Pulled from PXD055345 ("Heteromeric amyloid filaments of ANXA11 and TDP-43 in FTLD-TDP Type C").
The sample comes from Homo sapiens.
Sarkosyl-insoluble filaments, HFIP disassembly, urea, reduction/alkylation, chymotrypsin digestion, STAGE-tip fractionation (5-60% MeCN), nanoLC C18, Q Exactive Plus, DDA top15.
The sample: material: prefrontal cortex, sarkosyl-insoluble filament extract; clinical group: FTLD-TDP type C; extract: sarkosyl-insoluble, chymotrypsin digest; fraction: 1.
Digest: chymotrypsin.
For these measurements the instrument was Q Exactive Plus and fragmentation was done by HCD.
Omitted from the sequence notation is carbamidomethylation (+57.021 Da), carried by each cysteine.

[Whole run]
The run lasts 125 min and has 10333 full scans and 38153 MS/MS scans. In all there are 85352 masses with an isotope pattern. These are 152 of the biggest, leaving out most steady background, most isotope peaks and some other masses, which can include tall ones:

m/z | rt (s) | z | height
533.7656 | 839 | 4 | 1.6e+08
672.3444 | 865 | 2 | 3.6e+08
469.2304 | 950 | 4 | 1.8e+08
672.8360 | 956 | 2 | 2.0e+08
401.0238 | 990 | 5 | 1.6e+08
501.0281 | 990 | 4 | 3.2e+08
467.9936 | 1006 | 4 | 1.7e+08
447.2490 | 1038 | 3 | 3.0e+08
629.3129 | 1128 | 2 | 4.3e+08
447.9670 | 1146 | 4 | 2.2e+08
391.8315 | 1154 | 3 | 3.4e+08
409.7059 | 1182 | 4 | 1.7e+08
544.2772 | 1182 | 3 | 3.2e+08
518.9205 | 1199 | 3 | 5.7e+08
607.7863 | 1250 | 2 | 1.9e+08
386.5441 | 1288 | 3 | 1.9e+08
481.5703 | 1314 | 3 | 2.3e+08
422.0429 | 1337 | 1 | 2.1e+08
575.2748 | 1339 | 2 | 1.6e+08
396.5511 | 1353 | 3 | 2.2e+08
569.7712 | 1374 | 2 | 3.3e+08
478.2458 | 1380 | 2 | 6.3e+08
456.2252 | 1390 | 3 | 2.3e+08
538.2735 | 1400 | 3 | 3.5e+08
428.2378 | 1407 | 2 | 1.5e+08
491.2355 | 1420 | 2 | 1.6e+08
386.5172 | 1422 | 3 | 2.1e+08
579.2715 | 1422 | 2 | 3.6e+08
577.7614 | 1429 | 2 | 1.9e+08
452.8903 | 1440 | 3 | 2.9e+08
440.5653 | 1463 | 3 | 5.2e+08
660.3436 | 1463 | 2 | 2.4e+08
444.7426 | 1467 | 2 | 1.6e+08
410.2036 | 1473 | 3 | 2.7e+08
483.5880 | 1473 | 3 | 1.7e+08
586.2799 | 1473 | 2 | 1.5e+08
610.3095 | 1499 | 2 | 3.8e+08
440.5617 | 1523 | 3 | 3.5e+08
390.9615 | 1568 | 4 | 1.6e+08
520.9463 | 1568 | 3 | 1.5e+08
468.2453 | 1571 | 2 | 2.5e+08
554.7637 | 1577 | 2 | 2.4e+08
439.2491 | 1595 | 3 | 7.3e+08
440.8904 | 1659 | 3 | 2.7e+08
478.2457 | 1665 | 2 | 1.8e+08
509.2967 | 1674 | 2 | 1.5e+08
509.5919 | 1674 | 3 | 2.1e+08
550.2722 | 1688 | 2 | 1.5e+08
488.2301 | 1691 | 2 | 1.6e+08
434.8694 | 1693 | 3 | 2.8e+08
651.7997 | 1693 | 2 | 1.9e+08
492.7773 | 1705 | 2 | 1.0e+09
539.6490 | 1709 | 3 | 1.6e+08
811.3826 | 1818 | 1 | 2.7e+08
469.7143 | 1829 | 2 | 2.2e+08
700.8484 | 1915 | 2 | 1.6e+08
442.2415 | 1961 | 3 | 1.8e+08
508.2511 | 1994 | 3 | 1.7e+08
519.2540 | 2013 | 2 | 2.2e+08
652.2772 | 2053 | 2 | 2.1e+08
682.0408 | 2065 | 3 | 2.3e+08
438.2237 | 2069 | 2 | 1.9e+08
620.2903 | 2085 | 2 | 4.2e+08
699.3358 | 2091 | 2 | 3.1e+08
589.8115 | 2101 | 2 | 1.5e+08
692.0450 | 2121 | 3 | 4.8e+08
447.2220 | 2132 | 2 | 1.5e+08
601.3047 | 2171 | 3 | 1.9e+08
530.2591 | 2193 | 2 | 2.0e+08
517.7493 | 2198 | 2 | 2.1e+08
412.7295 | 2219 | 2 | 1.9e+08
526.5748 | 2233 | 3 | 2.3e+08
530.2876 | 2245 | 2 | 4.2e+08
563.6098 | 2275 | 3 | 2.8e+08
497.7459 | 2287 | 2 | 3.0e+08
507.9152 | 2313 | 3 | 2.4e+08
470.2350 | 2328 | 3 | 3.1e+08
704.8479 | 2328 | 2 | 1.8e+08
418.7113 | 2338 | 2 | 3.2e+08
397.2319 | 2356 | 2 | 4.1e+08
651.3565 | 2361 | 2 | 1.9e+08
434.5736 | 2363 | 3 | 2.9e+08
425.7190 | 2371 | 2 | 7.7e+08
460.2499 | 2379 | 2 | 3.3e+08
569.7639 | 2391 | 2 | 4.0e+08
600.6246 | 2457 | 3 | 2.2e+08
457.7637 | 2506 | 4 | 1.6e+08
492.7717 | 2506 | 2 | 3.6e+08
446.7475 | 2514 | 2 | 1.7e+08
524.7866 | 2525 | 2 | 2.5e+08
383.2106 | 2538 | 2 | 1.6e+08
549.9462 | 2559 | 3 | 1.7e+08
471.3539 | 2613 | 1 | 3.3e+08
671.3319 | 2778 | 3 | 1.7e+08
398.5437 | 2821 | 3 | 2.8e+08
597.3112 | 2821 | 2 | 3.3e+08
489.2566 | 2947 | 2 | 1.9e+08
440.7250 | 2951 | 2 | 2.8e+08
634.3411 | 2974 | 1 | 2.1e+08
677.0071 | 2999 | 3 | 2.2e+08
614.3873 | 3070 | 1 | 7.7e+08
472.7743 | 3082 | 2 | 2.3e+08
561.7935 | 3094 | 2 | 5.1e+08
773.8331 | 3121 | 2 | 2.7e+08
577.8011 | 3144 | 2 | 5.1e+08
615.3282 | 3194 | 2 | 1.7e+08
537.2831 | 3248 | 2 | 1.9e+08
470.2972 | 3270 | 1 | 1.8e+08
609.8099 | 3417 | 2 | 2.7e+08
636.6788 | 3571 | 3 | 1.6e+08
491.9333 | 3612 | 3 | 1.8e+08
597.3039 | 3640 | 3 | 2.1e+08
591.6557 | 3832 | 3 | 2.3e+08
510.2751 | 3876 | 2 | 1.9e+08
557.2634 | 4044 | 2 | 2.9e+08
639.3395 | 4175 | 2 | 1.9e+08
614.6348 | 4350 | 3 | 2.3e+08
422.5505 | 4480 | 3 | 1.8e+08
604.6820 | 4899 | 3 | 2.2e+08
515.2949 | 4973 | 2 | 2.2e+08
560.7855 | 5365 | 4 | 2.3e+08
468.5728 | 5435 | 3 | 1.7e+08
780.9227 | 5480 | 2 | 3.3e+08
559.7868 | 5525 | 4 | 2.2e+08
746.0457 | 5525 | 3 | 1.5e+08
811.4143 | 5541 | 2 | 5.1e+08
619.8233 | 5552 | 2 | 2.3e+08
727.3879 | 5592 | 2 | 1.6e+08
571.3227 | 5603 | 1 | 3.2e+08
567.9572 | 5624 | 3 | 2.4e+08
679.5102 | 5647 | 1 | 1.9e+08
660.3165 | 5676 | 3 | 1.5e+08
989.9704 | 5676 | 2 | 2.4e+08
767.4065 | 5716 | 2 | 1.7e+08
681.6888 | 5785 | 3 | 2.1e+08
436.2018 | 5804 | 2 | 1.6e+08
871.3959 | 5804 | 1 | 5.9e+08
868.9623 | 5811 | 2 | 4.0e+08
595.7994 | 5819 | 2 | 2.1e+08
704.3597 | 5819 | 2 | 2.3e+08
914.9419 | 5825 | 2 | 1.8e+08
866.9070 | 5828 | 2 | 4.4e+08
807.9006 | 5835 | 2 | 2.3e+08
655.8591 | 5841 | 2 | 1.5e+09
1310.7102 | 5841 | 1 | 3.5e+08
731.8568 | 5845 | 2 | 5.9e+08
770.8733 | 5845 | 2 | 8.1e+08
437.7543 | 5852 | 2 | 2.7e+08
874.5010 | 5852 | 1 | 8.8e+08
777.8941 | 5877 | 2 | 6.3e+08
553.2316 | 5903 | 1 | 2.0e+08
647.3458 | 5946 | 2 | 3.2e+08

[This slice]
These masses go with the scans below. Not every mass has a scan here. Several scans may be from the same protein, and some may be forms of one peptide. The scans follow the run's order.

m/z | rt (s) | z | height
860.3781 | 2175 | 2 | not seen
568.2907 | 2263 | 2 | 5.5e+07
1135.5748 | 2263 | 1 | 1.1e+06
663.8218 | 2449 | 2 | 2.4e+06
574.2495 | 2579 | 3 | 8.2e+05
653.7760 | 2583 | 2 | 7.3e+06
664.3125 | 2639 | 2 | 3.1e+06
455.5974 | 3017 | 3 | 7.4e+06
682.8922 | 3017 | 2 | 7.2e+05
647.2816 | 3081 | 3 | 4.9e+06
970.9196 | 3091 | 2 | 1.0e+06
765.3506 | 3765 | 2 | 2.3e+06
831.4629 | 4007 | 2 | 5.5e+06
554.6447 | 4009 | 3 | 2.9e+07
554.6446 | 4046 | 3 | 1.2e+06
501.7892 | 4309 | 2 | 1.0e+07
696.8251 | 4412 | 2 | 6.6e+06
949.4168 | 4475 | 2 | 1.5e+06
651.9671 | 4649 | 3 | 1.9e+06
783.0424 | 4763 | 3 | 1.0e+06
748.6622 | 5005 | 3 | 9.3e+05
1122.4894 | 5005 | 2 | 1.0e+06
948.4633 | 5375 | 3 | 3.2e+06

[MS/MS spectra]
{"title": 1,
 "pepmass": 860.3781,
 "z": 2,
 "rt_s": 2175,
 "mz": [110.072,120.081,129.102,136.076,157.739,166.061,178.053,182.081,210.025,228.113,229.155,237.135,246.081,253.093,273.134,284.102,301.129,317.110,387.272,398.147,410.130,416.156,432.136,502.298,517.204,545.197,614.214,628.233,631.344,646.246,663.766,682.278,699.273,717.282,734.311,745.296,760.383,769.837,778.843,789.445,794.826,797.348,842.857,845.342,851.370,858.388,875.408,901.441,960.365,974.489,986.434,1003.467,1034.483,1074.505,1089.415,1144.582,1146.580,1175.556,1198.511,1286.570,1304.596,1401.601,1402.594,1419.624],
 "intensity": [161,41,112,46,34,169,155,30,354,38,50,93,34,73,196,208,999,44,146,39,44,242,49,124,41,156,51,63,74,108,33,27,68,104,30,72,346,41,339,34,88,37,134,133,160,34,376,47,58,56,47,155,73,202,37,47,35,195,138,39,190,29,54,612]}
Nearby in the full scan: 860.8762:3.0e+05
Fragment annotation: 387.272: y3 +RVL, 502.298: y4 +D, 631.344: y5 +E, 760.383: y6 +E, 875.408: y7 +D, 1003.467: y8 +Q, 1074.505: y9 +A, 1175.556: y10 +T, 1304.596: y11 +E, 1419.624: y12 +D, 778.843: y13++ +H, 301.129: b2 +YH, 416.156: b3 +D, 545.197: b4 +E, 646.246: b5 +T, 717.282: b6 +A, 845.342: b7 +Q, 960.365: b8 +D, 1089.415: b9 +E, 745.296: b12++ +EDR, 794.826: b13++ +V, 858.388: y7-NH3, 986.434: y8-NH3, 1401.601: y12-H2O, 1402.594: y12-NH3, 769.837: y13-H2O++, 398.147: b3-H2O, 628.233: b5-H2O, 699.273: b6-H2O, 273.134: a2, 517.204: a4, 851.370: p-H2O++, 253.093: int. HD, 110.072: imm H, 136.076: imm Y
Leading candidate: YHDETAQDEEDRVL
Assignment confidence: firm, 99%

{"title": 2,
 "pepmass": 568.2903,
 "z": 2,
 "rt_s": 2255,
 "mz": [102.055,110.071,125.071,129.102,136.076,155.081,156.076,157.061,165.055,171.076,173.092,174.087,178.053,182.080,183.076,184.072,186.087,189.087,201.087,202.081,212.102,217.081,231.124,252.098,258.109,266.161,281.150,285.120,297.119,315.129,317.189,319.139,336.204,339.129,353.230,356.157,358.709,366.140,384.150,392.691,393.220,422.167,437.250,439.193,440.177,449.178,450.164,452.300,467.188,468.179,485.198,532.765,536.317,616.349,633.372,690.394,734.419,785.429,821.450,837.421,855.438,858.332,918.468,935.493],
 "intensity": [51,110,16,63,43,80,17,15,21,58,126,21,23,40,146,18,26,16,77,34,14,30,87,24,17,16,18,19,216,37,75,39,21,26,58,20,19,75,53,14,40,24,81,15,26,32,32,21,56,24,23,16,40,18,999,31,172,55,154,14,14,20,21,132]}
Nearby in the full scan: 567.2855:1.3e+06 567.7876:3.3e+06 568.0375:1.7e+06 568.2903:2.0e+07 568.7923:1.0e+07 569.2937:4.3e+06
Fragment annotation: 182.080: y1 +Y, 281.150: y2 +V, 437.250: y3 +R, 536.317: y4 +V, 633.372: y5 +P, 317.189: y5++, 734.419: y6 +T, 821.450: y7 +S, 935.493: y8 +N, 201.087: b2 +EA, 315.129: b3 +N, 855.438: b8, 616.349: y5-NH3, 358.709: y6-H2O++, 918.468: y8-NH3, 183.076: b2-H2O, 297.119: b3-H2O, 384.150: b4-H2O, 485.198: b5-H2O, 837.421: b8-H2O, 102.055: a1, 173.092: a2, 171.076: int. ST-H2O, 174.087: int. NS-CO, 184.072: int. NS-H2O, 186.087: int. AN, 189.087: int. ST, 202.081: int. NS, 353.230: int. PVR, 452.300: int. PVRV, 136.076: imm Y
Leading candidate: EANSTPVRVY
Assignment confidence: firm, 99%

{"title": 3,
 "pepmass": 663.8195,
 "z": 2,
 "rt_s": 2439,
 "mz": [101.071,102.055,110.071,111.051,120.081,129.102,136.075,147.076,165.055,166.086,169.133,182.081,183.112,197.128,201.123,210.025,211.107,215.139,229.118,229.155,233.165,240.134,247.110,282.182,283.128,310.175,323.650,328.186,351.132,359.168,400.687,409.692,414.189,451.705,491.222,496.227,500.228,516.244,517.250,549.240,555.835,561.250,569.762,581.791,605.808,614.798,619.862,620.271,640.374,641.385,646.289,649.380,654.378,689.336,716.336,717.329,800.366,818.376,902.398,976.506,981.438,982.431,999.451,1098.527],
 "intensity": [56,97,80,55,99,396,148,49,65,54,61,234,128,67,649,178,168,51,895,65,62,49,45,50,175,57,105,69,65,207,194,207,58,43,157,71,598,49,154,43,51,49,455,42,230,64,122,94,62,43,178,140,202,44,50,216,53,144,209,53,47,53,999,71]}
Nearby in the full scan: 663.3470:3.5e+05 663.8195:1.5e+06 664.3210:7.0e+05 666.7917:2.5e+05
Fragment annotation: 182.081: y1 +Y, 283.128: y2 +T, 620.271: y5 +HEA, 902.398: y8 +PNA, 451.705: y8++, 999.451: y9 +P, 500.228: y9++, 1098.527: y10 +V, 229.118: b2 +EV, 328.186: b3 +V, 981.438: y9-H2O, 982.431: y9-NH3, 491.222: y9-H2O++, 211.107: b2-H2O, 310.175: b3-H2O, 102.055: a1, 201.123: a2, 169.133: int. VP-CO, 197.128: int. VP, 517.250: int. PPNAH, 549.240: int. PNAHE, 646.289: int. PPNAHE, 110.071: imm H, 136.075: imm Y
Leading candidate: EVVPPNAHEATY
Assignment confidence: firm, 98%

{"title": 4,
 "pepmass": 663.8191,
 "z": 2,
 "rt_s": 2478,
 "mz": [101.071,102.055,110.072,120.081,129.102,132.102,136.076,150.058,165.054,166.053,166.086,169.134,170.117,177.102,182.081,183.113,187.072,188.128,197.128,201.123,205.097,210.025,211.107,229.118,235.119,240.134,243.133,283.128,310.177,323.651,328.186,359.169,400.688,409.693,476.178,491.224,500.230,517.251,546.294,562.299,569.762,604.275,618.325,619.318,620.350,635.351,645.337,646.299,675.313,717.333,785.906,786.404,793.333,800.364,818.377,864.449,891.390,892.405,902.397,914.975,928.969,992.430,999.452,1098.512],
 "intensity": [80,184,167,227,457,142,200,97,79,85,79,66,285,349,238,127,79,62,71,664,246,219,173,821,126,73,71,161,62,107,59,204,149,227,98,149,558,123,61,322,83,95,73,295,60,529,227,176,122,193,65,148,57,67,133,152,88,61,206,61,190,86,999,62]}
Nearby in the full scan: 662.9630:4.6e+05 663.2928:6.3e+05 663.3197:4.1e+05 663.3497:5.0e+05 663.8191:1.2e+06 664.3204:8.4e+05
The same precursor as scan 3. Recurring here: that scan's b2, b3, y1, y2, y8, y9, y9++ and y10.
Fragment annotation: 182.081: y1 +Y, 283.128: y2 +T, 902.397: y8, 999.452: y9 +P, 500.230: y9++, 1098.512: y10 +V, 229.118: b2 +EV, 328.186: b3 +V, 491.224: y9-H2O++, 211.107: b2-H2O, 310.177: b3-H2O, 618.325: b6-H2O, 102.055: a1, 201.123: a2, 169.134: int. VP-CO, 197.128: int. VP, 517.251: int. PPNAH, 110.072: imm H, 136.076: imm Y
Leading candidate: EVVPPNAHEATY
Assignment confidence: good, 85%
Next best: other, speculative, 15%

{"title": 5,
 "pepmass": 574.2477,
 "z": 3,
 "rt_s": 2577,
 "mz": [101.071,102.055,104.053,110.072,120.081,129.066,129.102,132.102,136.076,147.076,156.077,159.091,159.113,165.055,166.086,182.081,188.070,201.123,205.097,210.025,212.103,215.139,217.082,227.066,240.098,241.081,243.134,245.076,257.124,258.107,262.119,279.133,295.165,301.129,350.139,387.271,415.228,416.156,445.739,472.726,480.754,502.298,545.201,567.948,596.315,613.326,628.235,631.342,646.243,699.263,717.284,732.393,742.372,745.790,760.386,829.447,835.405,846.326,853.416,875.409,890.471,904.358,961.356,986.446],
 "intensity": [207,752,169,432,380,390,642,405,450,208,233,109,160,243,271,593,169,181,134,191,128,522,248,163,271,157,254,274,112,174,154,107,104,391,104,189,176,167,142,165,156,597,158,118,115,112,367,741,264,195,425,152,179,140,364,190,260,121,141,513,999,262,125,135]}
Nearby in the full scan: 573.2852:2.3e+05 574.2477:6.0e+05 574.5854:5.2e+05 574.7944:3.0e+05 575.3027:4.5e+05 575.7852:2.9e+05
Against scan 1, this peptide measures about 0.98 Da heavier. Recurring here: that scan's b4, b5, b6, y3, y4, y5, y6 and y7. Shifted by that mass, divided by the ion's charge: scan 1's b7 to 846.326, b8 to 961.356, b12++ to 745.790.
Fragment annotation: 132.102: y1 +L, 387.271: y3 +RV, 502.298: y4 +D, 631.342: y5 +E, 760.386: y6 +E, 875.409: y7 +D, 301.129: b2 +YH, 416.156: b3 +D, 545.201: b4 +E, 646.243: b5 +T, 717.284: b6 +A, 846.326: b7 +Q(+0.98), 961.356: b8 +D, 745.790: b12++, 613.326: y5-H2O, 742.372: y6-H2O, 986.446: y8-H2O, 628.235: b5-H2O, 350.139: b6-H2O++, 102.055: imm E, 110.072: imm H, 136.076: imm Y
Leading candidate: YHDETAQ(+0.98)DEEDRVL
Assignment confidence: firm, 99%

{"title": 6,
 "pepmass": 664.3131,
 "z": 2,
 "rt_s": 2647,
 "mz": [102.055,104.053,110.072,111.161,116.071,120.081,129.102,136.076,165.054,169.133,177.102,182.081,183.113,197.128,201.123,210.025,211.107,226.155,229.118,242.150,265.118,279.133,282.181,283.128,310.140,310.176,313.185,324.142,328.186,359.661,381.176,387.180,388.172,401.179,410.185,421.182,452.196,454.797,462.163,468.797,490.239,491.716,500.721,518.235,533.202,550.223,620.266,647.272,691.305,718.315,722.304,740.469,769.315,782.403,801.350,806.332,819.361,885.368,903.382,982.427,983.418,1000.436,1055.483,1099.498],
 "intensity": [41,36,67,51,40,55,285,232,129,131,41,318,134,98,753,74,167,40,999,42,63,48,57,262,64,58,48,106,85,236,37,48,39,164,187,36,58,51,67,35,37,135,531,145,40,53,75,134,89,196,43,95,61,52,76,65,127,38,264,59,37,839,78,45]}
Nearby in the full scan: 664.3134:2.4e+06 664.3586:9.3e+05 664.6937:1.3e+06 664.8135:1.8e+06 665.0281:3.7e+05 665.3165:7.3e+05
Against scan 3, the neutral mass is about 0.99 Da heavier. Recurring here: that scan's b2, b3, y1, y2 and y5. Shifted by that mass, divided by the ion's charge: scan 3's y8 to 903.382, y8++ to 452.196, y9 to 1000.436, y9++ to 500.721, y10 to 1099.498.
Fragment annotation: 182.081: y1 +Y, 283.128: y2 +T, 620.266: y5 +HEA, 691.305: y6 +A, 806.332: y7 +N(+0.98), 903.382: y8 +P, 452.196: y8++, 1000.436: y9 +P, 500.721: y9++, 1099.498: y10 +V, 229.118: b2 +EV, 328.186: b3 +V, 265.118: y2-H2O, 885.368: y8-H2O, 982.427: y9-H2O, 491.716: y9-H2O++, 211.107: b2-H2O, 310.176: b3-H2O, 102.055: a1, 201.123: a2, 169.133: int. VP-CO, 197.128: int. VP, 310.140: int. PPN(+0.98), 381.176: int. PPN(+0.98)A, 421.182: int. PN(+0.98)AH, 518.235: int. PPN(+0.98)AH, 550.223: int. PN(+0.98)AHE, 110.072: imm H, 136.076: imm Y
Leading candidate: EVVPPN(+0.98)AHEATY
Assignment confidence: firm, 99%

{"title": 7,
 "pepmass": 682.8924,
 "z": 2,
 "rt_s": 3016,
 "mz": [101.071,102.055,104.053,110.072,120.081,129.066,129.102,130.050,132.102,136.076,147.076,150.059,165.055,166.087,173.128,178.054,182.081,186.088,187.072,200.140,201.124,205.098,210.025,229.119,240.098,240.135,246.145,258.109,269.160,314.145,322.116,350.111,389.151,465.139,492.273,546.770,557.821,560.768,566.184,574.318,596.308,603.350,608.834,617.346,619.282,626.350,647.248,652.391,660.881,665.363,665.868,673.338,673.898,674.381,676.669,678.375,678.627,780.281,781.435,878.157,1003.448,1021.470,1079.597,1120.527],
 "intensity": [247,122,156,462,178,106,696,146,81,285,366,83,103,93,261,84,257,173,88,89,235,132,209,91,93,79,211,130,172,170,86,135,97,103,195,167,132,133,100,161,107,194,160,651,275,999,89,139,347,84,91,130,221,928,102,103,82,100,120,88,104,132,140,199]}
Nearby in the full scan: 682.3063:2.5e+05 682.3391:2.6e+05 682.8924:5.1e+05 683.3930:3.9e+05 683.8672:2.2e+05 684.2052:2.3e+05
Fragment annotation: 132.102: y1 +L, 269.160: y2 +H, 652.391: y6, 781.435: y7 +E, 201.124: b2 +TV, 492.273: b9++, 617.346: b11++ +LH, 574.318: y10-NH3++, 1079.597: b10-NH3, 608.834: b11-NH3++, 173.128: a2, 674.381: p-NH3++, 102.055: imm E, 110.072: imm H
Leading candidate: TVNLREGGRLHL
Assignment confidence: firm, 99%

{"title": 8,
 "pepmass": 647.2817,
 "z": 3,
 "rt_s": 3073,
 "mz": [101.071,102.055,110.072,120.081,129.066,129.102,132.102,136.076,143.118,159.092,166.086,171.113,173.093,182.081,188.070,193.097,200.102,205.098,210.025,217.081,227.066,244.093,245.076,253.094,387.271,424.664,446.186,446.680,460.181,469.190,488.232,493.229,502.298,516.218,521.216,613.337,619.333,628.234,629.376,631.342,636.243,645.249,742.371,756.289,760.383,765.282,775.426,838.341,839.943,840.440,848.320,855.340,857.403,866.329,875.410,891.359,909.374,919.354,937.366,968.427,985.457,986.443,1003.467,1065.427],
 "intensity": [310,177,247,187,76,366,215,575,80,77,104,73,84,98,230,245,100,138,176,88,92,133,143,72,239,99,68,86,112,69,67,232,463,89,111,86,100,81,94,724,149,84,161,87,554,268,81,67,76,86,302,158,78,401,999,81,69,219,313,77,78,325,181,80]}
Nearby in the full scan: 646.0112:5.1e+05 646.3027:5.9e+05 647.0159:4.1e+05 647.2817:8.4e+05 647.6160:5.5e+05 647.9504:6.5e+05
Relative to scan 1, this peptide measures about 220.08 Da heavier. Recurring here: scan 1's y3, y4, y5, y6, y7 and y8. Moved by the same mass: scan 1's b2 to 521.216 (b4 here), b3 to 636.243 (b5 here), b4 to 765.282 (b6 here), b5 to 866.329 (b7 here), b6 to 937.366 (b8 here).
Fragment annotation: 132.102: y1 +L, 387.271: y3 +RV, 502.298: y4 +D, 631.342: y5 +E, 760.383: y6 +E, 875.410: y7 +D, 1003.467: y8 +Q, 521.216: b4, 636.243: b5 +D, 765.282: b6 +E, 866.329: b7 +T, 937.366: b8 +A, 469.190: b8++, 1065.427: b9 +Q, 855.340: b14++, 613.337: y5-H2O, 742.371: y6-H2O, 857.403: y7-H2O, 985.457: y8-H2O, 986.443: y8-NH3, 493.229: y8-H2O++, 848.320: b7-H2O, 424.664: b7-H2O++, 919.354: b8-H2O, 460.181: b8-H2O++, 193.097: a2, 838.341: a7, 909.374: a8, 173.093: int. TA, 200.102: int. AQ, 217.081: int. DE-CO, 227.066: int. DE-H2O, 244.093: int. QD, 245.076: int. DE, 253.094: int. HD, 101.071: imm Q, 102.055: imm E, 110.072: imm H, 136.076: imm Y
Leading candidate: GYYHDETAQDEEDRVL
Assignment confidence: firm, 99%

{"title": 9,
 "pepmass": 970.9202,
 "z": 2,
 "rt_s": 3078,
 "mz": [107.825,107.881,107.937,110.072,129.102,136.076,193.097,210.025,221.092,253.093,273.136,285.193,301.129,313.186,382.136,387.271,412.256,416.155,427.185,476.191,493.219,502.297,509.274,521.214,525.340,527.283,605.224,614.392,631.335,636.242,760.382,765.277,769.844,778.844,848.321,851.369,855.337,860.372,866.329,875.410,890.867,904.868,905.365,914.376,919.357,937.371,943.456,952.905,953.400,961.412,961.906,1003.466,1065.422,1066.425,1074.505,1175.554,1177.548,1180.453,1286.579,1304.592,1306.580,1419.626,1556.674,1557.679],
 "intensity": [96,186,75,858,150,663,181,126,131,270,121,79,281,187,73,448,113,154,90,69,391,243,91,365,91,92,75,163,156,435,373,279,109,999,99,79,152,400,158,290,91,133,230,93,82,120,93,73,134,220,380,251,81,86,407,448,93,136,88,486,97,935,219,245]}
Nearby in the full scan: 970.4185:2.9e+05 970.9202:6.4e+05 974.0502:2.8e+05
Fragment annotation: 387.271: y3 +RVL, 502.297: y4 +D, 631.335: y5 +E, 760.382: y6 +E, 875.410: y7 +D, 1003.466: y8 +Q, 1074.505: y9 +A, 1175.554: y10 +T, 1304.592: y11 +E, 1419.626: y12 +D, 1556.674: y13 +H, 778.844: y13++, 860.372: y14++ +Y, 221.092: b2 +GY, 521.214: b4 +YH, 636.242: b5 +D, 765.277: b6 +E, 866.329: b7 +T, 937.371: b8 +A, 1065.422: b9 +Q, 1180.453: b10 +D, 855.337: b14++, 904.868: b15++ +V, 1286.579: y11-H2O, 769.844: y13-H2O++, 851.369: y14-H2O++, 848.321: b7-H2O, 919.357: b8-H2O, 193.097: a2, 493.219: a4, 961.412: p-H2O++, 961.906: p-NH3++, 253.093: int. HD, 273.136: int. YH-CO, 301.129: int. YH, 382.136: int. HDE, 416.155: int. YHD, 110.072: imm H, 136.076: imm Y, 905.365: b15++ isotope, 1066.425: b9 isotope, 1557.679: y13 isotope
Leading candidate: GYYHDETAQDEEDRVL picked at isotope +1
Assignment confidence: firm, 99%

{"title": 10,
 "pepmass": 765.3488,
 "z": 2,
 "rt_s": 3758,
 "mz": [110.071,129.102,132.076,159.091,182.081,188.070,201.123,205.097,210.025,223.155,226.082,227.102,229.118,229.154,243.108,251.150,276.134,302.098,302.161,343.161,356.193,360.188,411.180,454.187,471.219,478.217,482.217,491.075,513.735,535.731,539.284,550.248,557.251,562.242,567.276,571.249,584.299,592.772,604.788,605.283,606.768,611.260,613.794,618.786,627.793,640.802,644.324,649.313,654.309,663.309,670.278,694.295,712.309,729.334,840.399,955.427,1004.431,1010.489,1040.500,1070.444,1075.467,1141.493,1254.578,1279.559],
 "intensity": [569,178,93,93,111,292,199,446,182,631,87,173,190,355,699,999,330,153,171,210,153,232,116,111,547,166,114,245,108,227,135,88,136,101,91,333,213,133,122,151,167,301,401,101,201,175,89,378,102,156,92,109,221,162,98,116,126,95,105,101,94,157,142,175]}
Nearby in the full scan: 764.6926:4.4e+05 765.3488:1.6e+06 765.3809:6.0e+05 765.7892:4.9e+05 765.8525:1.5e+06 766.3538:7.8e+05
Fragment annotation: 205.097: y1 +W, 276.134: y2 +A, 1279.559: y11, 251.150: b2 +HL, 411.180: b3 +C, 482.217: b4 +A, 611.260: b5 +E, 712.309: b6 +T, 840.399: b7 +K, 955.427: b8 +D, 478.217: b8++, 535.731: b9++ +D, 1141.493: b10 +A, 571.249: b10++, 1254.578: b11 +L, 627.793: b11++, 663.309: b12++ +A, 694.295: b6-H2O, 562.242: b10-H2O++, 618.786: b11-H2O++, 654.309: b12-H2O++, 223.155: a2, 302.098: int. DDA, 110.071: imm H, 159.091: imm W
Leading candidate: HLCAETKDDALAW
Assignment confidence: good, 90%

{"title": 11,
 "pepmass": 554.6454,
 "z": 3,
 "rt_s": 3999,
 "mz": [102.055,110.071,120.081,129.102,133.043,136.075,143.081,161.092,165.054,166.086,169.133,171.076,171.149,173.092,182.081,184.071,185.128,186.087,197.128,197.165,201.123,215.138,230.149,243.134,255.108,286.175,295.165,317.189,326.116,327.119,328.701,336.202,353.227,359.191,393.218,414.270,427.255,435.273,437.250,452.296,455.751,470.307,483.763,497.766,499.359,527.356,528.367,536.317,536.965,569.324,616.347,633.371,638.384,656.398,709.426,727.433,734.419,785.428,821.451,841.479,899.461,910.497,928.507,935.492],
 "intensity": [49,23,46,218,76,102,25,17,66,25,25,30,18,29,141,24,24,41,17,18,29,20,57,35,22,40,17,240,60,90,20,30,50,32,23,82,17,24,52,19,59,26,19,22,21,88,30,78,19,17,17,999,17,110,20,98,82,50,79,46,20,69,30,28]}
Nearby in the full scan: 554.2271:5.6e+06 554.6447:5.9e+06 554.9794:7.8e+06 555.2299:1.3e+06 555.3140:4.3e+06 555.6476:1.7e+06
Relative to scan 2, this peptide measures about 526.35 Da heavier. Recurring here: that scan's y1, y3, y4, y5, y5++, y6, y7 and y8. Shifted by that mass: that scan's b2 to 727.433 (b7 here), b3 to 841.479 (b8 here).
Fragment annotation: 182.081: y1 +Y, 437.250: y3 +RV, 536.317: y4 +V, 633.371: y5 +P, 317.189: y5++, 734.419: y6 +T, 821.451: y7 +S, 935.492: y8 +N, 230.149: b2 +KT, 414.270: b4 +AL, 527.356: b5 +L, 656.398: b6 +E, 328.701: b6++, 727.433: b7 +A, 841.479: b8 +N, 928.507: b9 +S, 616.347: y5-NH3, 638.384: b6-H2O, 709.426: b7-H2O, 910.497: b9-H2O, 455.751: b9-H2O++, 499.359: a5, 169.133: int. PV-CO, 173.092: int. TA, 185.128: int. AL, 186.087: int. AN, 197.128: int. PV, 215.138: int. LE-CO, 243.134: int. LE, 286.175: int. TAL, 353.227: int. PVR, 427.255: int. ALLE, 452.296: int. PVRV, 102.055: imm E, 136.075: imm Y
Leading candidate: KTALLEANSTPVRVY
Assignment confidence: firm, 99%

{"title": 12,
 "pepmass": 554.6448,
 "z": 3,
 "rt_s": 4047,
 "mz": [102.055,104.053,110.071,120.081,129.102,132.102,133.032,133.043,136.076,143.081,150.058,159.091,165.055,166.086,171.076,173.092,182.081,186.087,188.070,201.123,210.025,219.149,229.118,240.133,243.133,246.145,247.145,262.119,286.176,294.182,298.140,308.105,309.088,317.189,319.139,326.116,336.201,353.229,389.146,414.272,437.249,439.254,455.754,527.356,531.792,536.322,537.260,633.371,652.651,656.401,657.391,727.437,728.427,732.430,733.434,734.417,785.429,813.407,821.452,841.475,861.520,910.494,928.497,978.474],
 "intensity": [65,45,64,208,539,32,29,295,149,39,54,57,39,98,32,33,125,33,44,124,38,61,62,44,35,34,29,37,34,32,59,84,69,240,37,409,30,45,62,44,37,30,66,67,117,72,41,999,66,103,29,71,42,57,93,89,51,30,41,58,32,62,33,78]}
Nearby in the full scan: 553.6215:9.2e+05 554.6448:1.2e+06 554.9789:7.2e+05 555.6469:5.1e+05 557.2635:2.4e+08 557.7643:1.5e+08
The same precursor as scan 11. Shared peaks include that scan's b9, y1, y3, y4, y5, y5++, y6 and y7.
Fragment annotation: 182.081: y1 +Y, 437.249: y3 +RV, 536.322: y4 +V, 633.371: y5 +P, 317.189: y5++, 734.417: y6 +T, 821.452: y7 +S, 414.272: b4, 527.356: b5 +L, 656.401: b6 +E, 727.437: b7 +A, 841.475: b8 +N, 928.497: b9 +S, 910.494: b9-H2O, 455.754: b9-H2O++, 286.176: int. TAL, 353.229: int. PVR, 102.055: imm E, 136.076: imm Y
Leading candidate: KTALLEANSTPVRVY
Assignment confidence: firm, 99%

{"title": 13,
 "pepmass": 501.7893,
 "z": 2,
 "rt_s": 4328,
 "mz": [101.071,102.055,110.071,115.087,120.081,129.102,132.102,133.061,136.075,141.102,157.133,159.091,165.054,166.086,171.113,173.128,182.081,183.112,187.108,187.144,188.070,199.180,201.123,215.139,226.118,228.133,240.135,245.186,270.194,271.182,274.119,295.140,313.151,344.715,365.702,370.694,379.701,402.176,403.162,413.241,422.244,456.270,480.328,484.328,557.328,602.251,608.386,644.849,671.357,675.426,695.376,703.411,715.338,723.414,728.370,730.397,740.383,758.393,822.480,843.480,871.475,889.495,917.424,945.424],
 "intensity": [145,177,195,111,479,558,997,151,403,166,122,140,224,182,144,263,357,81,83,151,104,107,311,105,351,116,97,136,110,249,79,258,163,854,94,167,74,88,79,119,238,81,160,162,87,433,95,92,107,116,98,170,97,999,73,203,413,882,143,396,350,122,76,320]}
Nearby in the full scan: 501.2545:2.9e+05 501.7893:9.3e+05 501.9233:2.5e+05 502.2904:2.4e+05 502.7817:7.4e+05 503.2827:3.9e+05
Fragment annotation: 132.102: y1 +L, 245.186: y2 +I, 703.411: y6, 889.495: y7 +W, 456.270: b3 +LWR, 671.357: b5 +QS, 758.393: b6 +S, 379.701: b6++, 871.475: b7 +I, 740.383: b6-H2O, 370.694: b6-H2O++, 730.397: a6, 843.480: a7, 101.071: imm Q, 159.091: imm W
Leading candidate: LWRQSSIL
Assignment confidence: firm, 99%

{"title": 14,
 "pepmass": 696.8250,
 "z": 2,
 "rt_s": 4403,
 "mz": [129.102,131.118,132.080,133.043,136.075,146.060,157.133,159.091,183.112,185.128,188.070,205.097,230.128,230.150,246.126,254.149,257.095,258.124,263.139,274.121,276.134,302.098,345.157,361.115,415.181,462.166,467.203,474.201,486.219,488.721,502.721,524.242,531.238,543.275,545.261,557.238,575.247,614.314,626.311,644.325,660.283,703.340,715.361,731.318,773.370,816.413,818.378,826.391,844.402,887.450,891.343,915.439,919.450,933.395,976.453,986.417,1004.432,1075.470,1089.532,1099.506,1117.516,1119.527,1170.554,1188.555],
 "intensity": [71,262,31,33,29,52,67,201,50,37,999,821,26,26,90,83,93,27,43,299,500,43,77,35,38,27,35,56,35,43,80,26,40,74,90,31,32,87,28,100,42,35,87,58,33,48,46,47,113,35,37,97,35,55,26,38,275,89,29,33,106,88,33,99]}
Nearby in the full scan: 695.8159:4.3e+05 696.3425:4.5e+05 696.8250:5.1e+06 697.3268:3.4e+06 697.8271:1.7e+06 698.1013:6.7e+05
Against scan 10, the neutral mass is about 137.05 Da lighter. Recurring here: that scan's y1 and y2. Moved by the same mass, divided by the ion's charge: scan 10's b5 to 474.201 (b4 here), b6 to 575.247 (b5 here), b7 to 703.340 (b6 here), b9++ to 467.203 (b8++ here), b10 to 1004.432 (b9 here).
Fragment annotation: 205.097: y1 +W, 276.134: y2 +A, 919.450: y8, 1119.527: y10 +AE, 274.121: b2 +LC, 345.157: b3 +A, 474.201: b4 +E, 575.247: b5 +T, 703.340: b6 +K, 933.395: b8 +DD, 467.203: b8++, 1004.432: b9 +A, 502.721: b9++, 1117.516: b10 +L, 1188.555: b11 +A, 258.124: y2-H2O, 557.238: b5-H2O, 986.417: b9-H2O, 1099.506: b10-H2O, 246.126: a2, 157.133: int. AL-CO, 185.128: int. AL, 230.150: int. TK, 302.098: int. DDA, 361.115: int. CAE, 415.181: int. DDAL, 462.166: int. CAET, 133.043: imm C(cam), 159.091: imm W
Leading candidate: LCAETKDDALAW
Assignment confidence: firm, 99%

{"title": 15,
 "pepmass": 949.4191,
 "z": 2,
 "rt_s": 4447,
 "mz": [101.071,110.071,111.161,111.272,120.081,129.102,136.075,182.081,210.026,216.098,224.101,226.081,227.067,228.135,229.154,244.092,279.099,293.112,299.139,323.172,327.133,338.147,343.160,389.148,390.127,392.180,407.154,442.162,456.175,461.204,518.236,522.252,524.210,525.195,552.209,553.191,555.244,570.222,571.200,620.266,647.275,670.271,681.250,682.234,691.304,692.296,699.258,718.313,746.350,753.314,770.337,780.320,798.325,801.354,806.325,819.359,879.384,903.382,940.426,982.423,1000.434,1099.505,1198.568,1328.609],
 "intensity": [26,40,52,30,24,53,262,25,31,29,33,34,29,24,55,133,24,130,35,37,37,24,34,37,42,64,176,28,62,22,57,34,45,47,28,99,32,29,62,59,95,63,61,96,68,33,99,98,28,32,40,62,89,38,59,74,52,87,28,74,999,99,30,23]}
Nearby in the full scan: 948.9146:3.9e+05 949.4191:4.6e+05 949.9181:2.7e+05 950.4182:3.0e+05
Fragment annotation: 182.081: y1 +Y, 620.266: y5, 691.304: y6 +A, 806.325: y7 +N(+0.98), 903.382: y8 +P, 1000.434: y9 +P, 1099.505: y10 +V, 1198.568: y11 +V, 244.092: b2 +QD, 407.154: b3 +Y, 570.222: b4 +Y, 699.258: b5 +E, 798.325: b6 +V, 982.423: y9-H2O, 226.081: b2-H2O, 227.067: b2-NH3, 389.148: b3-H2O, 390.127: b3-NH3, 552.209: b4-H2O, 553.191: b4-NH3, 681.250: b5-H2O, 682.234: b5-NH3, 780.320: b6-H2O, 879.384: b7-H2O, 101.071: a1, 216.098: a2, 770.337: a6, 279.099: int. DY, 293.112: int. YE, 299.139: int. YY-CO, 327.133: int. YY, 338.147: int. AHE, 392.180: int. YEV, 442.162: int. DYY, 456.175: int. YYE, 518.236: int. PPN(+0.98)AH, 555.244: int. YYEV, 571.200: int. DYYE, 647.275: int. PPN(+0.98)AHE, 110.071: imm H, 136.075: imm Y
Leading candidate: QDYYEVVPPN(+0.98)AHEATY picked at isotope +1
Assignment confidence: good, 90%

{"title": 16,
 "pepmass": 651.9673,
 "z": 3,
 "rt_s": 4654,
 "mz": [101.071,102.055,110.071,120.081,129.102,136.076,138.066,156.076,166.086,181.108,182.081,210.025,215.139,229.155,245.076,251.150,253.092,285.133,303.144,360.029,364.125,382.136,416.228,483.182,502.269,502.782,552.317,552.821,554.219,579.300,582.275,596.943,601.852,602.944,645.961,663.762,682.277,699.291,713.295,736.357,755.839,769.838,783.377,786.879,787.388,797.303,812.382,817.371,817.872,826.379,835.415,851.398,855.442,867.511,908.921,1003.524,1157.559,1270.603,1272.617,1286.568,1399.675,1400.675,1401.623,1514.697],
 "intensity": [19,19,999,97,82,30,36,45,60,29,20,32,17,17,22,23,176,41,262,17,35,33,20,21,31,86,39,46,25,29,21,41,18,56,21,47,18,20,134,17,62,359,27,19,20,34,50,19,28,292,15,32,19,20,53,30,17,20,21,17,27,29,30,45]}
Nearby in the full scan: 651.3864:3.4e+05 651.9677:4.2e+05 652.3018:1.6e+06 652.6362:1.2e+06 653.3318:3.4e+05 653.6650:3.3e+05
Fragment annotation: 166.086: y1 +F, 303.144: y2 +H, 416.228: y3 +I, 579.300: y9++, 1272.617: y10 +D, 1400.675: y11 +Q, 736.357: y12++ +A, 786.879: y13++ +T, 851.398: y14++ +E, 908.921: y15++ +D, 253.092: b2 +HD, 382.136: b3 +E, 483.182: b4 +T, 554.219: b5 +A, 682.277: b6 +Q, 797.303: b7 +D, 663.762: b11++, 713.295: b12++ +V, 769.838: b13++ +L, 826.379: b14++ +I, 285.133: y2-H2O, 364.125: b3-H2O, 817.371: b14-H2O++, 817.872: b14-NH3++, 645.961: p-H2O+++, 245.076: int. DE, 251.150: int. IH, 101.071: imm Q, 102.055: imm E, 110.071: imm H, 120.081: imm F, 787.388: y13++ isotope
Leading candidate: HDETAQDEEDRVLIHF
Assignment confidence: firm, 99%

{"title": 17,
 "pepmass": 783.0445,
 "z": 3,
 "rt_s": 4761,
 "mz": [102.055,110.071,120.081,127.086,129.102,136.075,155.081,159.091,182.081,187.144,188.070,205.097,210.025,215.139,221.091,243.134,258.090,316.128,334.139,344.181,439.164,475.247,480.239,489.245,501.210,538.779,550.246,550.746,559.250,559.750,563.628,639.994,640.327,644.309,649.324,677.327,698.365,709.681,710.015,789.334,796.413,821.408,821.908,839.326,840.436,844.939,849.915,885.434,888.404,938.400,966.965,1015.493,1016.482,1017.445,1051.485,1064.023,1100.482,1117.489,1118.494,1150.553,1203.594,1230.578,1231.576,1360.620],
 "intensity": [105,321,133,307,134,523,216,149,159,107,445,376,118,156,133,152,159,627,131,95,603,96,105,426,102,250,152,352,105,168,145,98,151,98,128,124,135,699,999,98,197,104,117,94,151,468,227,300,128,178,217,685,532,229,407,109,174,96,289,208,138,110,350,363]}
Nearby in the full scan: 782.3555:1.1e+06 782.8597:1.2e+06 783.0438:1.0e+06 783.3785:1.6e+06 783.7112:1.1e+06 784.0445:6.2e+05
Fragment annotation: 182.081: y1 +Y, 439.164: y3 +PC, 839.326: y6 +RED, 938.400: y7 +V, 1051.485: y8 +I, 1150.553: y9 +V, 644.309: y10++ +H, 821.408: y14++, 849.915: y15++ +G, 885.434: y16++ +A, 966.965: y17++ +Y, 1015.493: y18++ +P, 677.327: y18+++, 1064.023: y19++ +P, 709.681: y19+++, 221.091: b2 +YG, 102.055: imm E, 110.071: imm H, 136.075: imm Y, 710.015: y19+++ isotope, 821.908: y14++ isotope
Leading candidate: YGPPYAGPGVTHVIVREDPCY
Assignment confidence: firm, 99%

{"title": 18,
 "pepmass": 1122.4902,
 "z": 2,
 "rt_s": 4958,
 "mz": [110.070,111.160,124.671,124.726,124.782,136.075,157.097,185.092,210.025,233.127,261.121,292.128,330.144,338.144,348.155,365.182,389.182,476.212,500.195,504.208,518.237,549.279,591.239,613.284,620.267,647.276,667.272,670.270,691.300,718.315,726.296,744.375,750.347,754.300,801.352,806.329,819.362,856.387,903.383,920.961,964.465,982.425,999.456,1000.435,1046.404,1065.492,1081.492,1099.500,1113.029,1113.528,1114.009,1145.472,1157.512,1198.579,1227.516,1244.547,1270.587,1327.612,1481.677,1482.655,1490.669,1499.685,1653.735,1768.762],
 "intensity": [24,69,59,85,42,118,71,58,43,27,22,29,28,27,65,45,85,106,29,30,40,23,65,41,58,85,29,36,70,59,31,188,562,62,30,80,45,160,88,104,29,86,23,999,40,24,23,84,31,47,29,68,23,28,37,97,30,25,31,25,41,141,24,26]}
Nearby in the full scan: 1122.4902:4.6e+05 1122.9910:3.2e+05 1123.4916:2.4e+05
Against scan 6, the neutral mass is about 916.35 Da heavier. Shared peaks include scan 6's y5, y6, y7, y8, y9 and y10. Moved by the same mass: scan 6's b2 to 1145.472 (b9 here), b3 to 1244.547 (b10 here).
Fragment annotation: 620.267: y5, 691.300: y6 +A, 806.329: y7 +N(+0.98), 903.383: y8 +P, 1000.435: y9 +P, 1099.500: y10 +V, 1198.579: y11 +V, 1327.612: y12 +E, 1490.669: y13 +Y, 1653.735: y14 +Y, 1768.762: y15 +D, 185.092: b2 +SP, 348.155: b3 +Y, 476.212: b4 +Q, 591.239: b5 +D, 754.300: b6 +Y, 1046.404: b8 +YE, 1145.472: b9 +V, 1244.547: b10 +V, 982.425: y9-H2O, 1081.492: y10-H2O, 330.144: b3-H2O, 1227.516: b10-NH3, 157.097: a2, 233.127: int. PY-CO, 261.121: int. PY, 292.128: int. YQ, 338.144: int. AHE, 389.182: int. PYQ, 504.208: int. PYQD, 518.237: int. PPN(+0.98)AH, 647.276: int. PPN(+0.98)AHE, 667.272: int. PYQDY, 110.070: imm H, 136.075: imm Y
Leading candidate: SPYQDYYEVVPPN(+0.98)AHEATY
Assignment confidence: firm, 99%

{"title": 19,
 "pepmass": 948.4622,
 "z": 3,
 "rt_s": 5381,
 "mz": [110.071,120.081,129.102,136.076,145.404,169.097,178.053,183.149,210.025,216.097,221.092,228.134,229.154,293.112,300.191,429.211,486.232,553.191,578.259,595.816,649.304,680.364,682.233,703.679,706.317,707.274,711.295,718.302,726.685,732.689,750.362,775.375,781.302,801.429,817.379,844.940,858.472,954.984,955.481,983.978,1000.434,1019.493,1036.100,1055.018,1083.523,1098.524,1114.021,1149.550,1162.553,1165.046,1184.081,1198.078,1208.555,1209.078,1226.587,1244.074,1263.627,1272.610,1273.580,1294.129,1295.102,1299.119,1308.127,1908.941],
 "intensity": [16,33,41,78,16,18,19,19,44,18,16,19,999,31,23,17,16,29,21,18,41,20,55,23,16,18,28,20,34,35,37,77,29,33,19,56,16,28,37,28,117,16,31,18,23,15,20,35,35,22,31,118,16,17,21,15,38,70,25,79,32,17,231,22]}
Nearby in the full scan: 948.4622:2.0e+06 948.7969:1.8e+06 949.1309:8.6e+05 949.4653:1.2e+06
Fragment annotation: 229.154: y2 +PL, 300.191: y3 +A, 1263.627: y24++, 221.092: b2 +YG, 578.259: b5 +PPY, 649.304: b6 +A, 706.317: b7 +G, 1908.941: b18, 954.984: b18++, 1083.523: b20++ +PC, 1165.046: b21++ +Y, 1208.555: b22++ +S, 1244.074: b23++ +A, 1272.610: b24++ +G, 1308.127: b25++ +A, 983.978: y18-NH3++, 1299.119: b25-H2O++, 169.097: int. AP, 216.097: int. SAG, 429.211: int. PPYA, 486.232: int. PPYAG, 110.071: imm H, 136.076: imm Y, 955.481: b18++ isotope
Leading candidate: YGPPYAGPGVTHVIVREDPCYSAGAPL
Assignment confidence: good, 90%

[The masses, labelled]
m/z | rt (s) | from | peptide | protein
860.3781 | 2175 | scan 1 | YHDETAQDEEDRVL | PLEKHB1
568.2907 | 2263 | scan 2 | EANSTPVRVY | a variant or close relative of PLEKHB1
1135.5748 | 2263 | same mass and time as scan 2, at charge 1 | EANSTPVRVY | a variant or close relative of PLEKHB1
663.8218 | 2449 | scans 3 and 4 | EVVPPNAHEATY | PLEKHB1
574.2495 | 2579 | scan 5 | YHDETAQ(+0.98)DEEDRVL | PLEKHB1
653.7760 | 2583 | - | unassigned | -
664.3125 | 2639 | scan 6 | EVVPPN(+0.98)AHEATY | PLEKHB1
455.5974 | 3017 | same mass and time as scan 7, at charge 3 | TVNLREGGRLHL | PLEKHB1
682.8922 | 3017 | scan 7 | TVNLREGGRLHL | PLEKHB1
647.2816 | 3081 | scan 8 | GYYHDETAQDEEDRVL | PLEKHB1
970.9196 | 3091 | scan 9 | GYYHDETAQDEEDRVL picked at isotope +1 | PLEKHB1
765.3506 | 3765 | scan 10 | HLCAETKDDALAW | PLEKHB1
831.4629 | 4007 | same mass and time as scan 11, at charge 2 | KTALLEANSTPVRVY | a variant or close relative of PLEKHB1
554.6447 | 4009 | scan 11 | KTALLEANSTPVRVY | a variant or close relative of PLEKHB1
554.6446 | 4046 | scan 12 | KTALLEANSTPVRVY | a variant or close relative of PLEKHB1
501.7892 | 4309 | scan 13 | LWRQSSIL | PLEKHB1
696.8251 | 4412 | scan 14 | LCAETKDDALAW | PLEKHB1
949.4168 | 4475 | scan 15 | QDYYEVVPPN(+0.98)AHEATY picked at isotope +1 | PLEKHB1
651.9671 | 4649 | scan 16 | HDETAQDEEDRVLIHF | PLEKHB1
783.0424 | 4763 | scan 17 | YGPPYAGPGVTHVIVREDPCY | PLEKHB1
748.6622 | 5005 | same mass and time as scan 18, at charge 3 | SPYQDYYEVVPPN(+0.98)AHEATY | PLEKHB1
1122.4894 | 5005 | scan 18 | SPYQDYYEVVPPN(+0.98)AHEATY | PLEKHB1
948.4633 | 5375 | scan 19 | YGPPYAGPGVTHVIVREDPCYSAGAPL | PLEKHB1

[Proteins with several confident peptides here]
- Scans 1, 2, 3, 4, 5, 6, 7, 8, 9, 10, 11, 12, 13, 14, 15, 16, 17, 18 and 19: 14 peptides of Pleckstrin homology domain-containing family B member 1 (PLEKHB1, Q9UF11) or of its close relatives.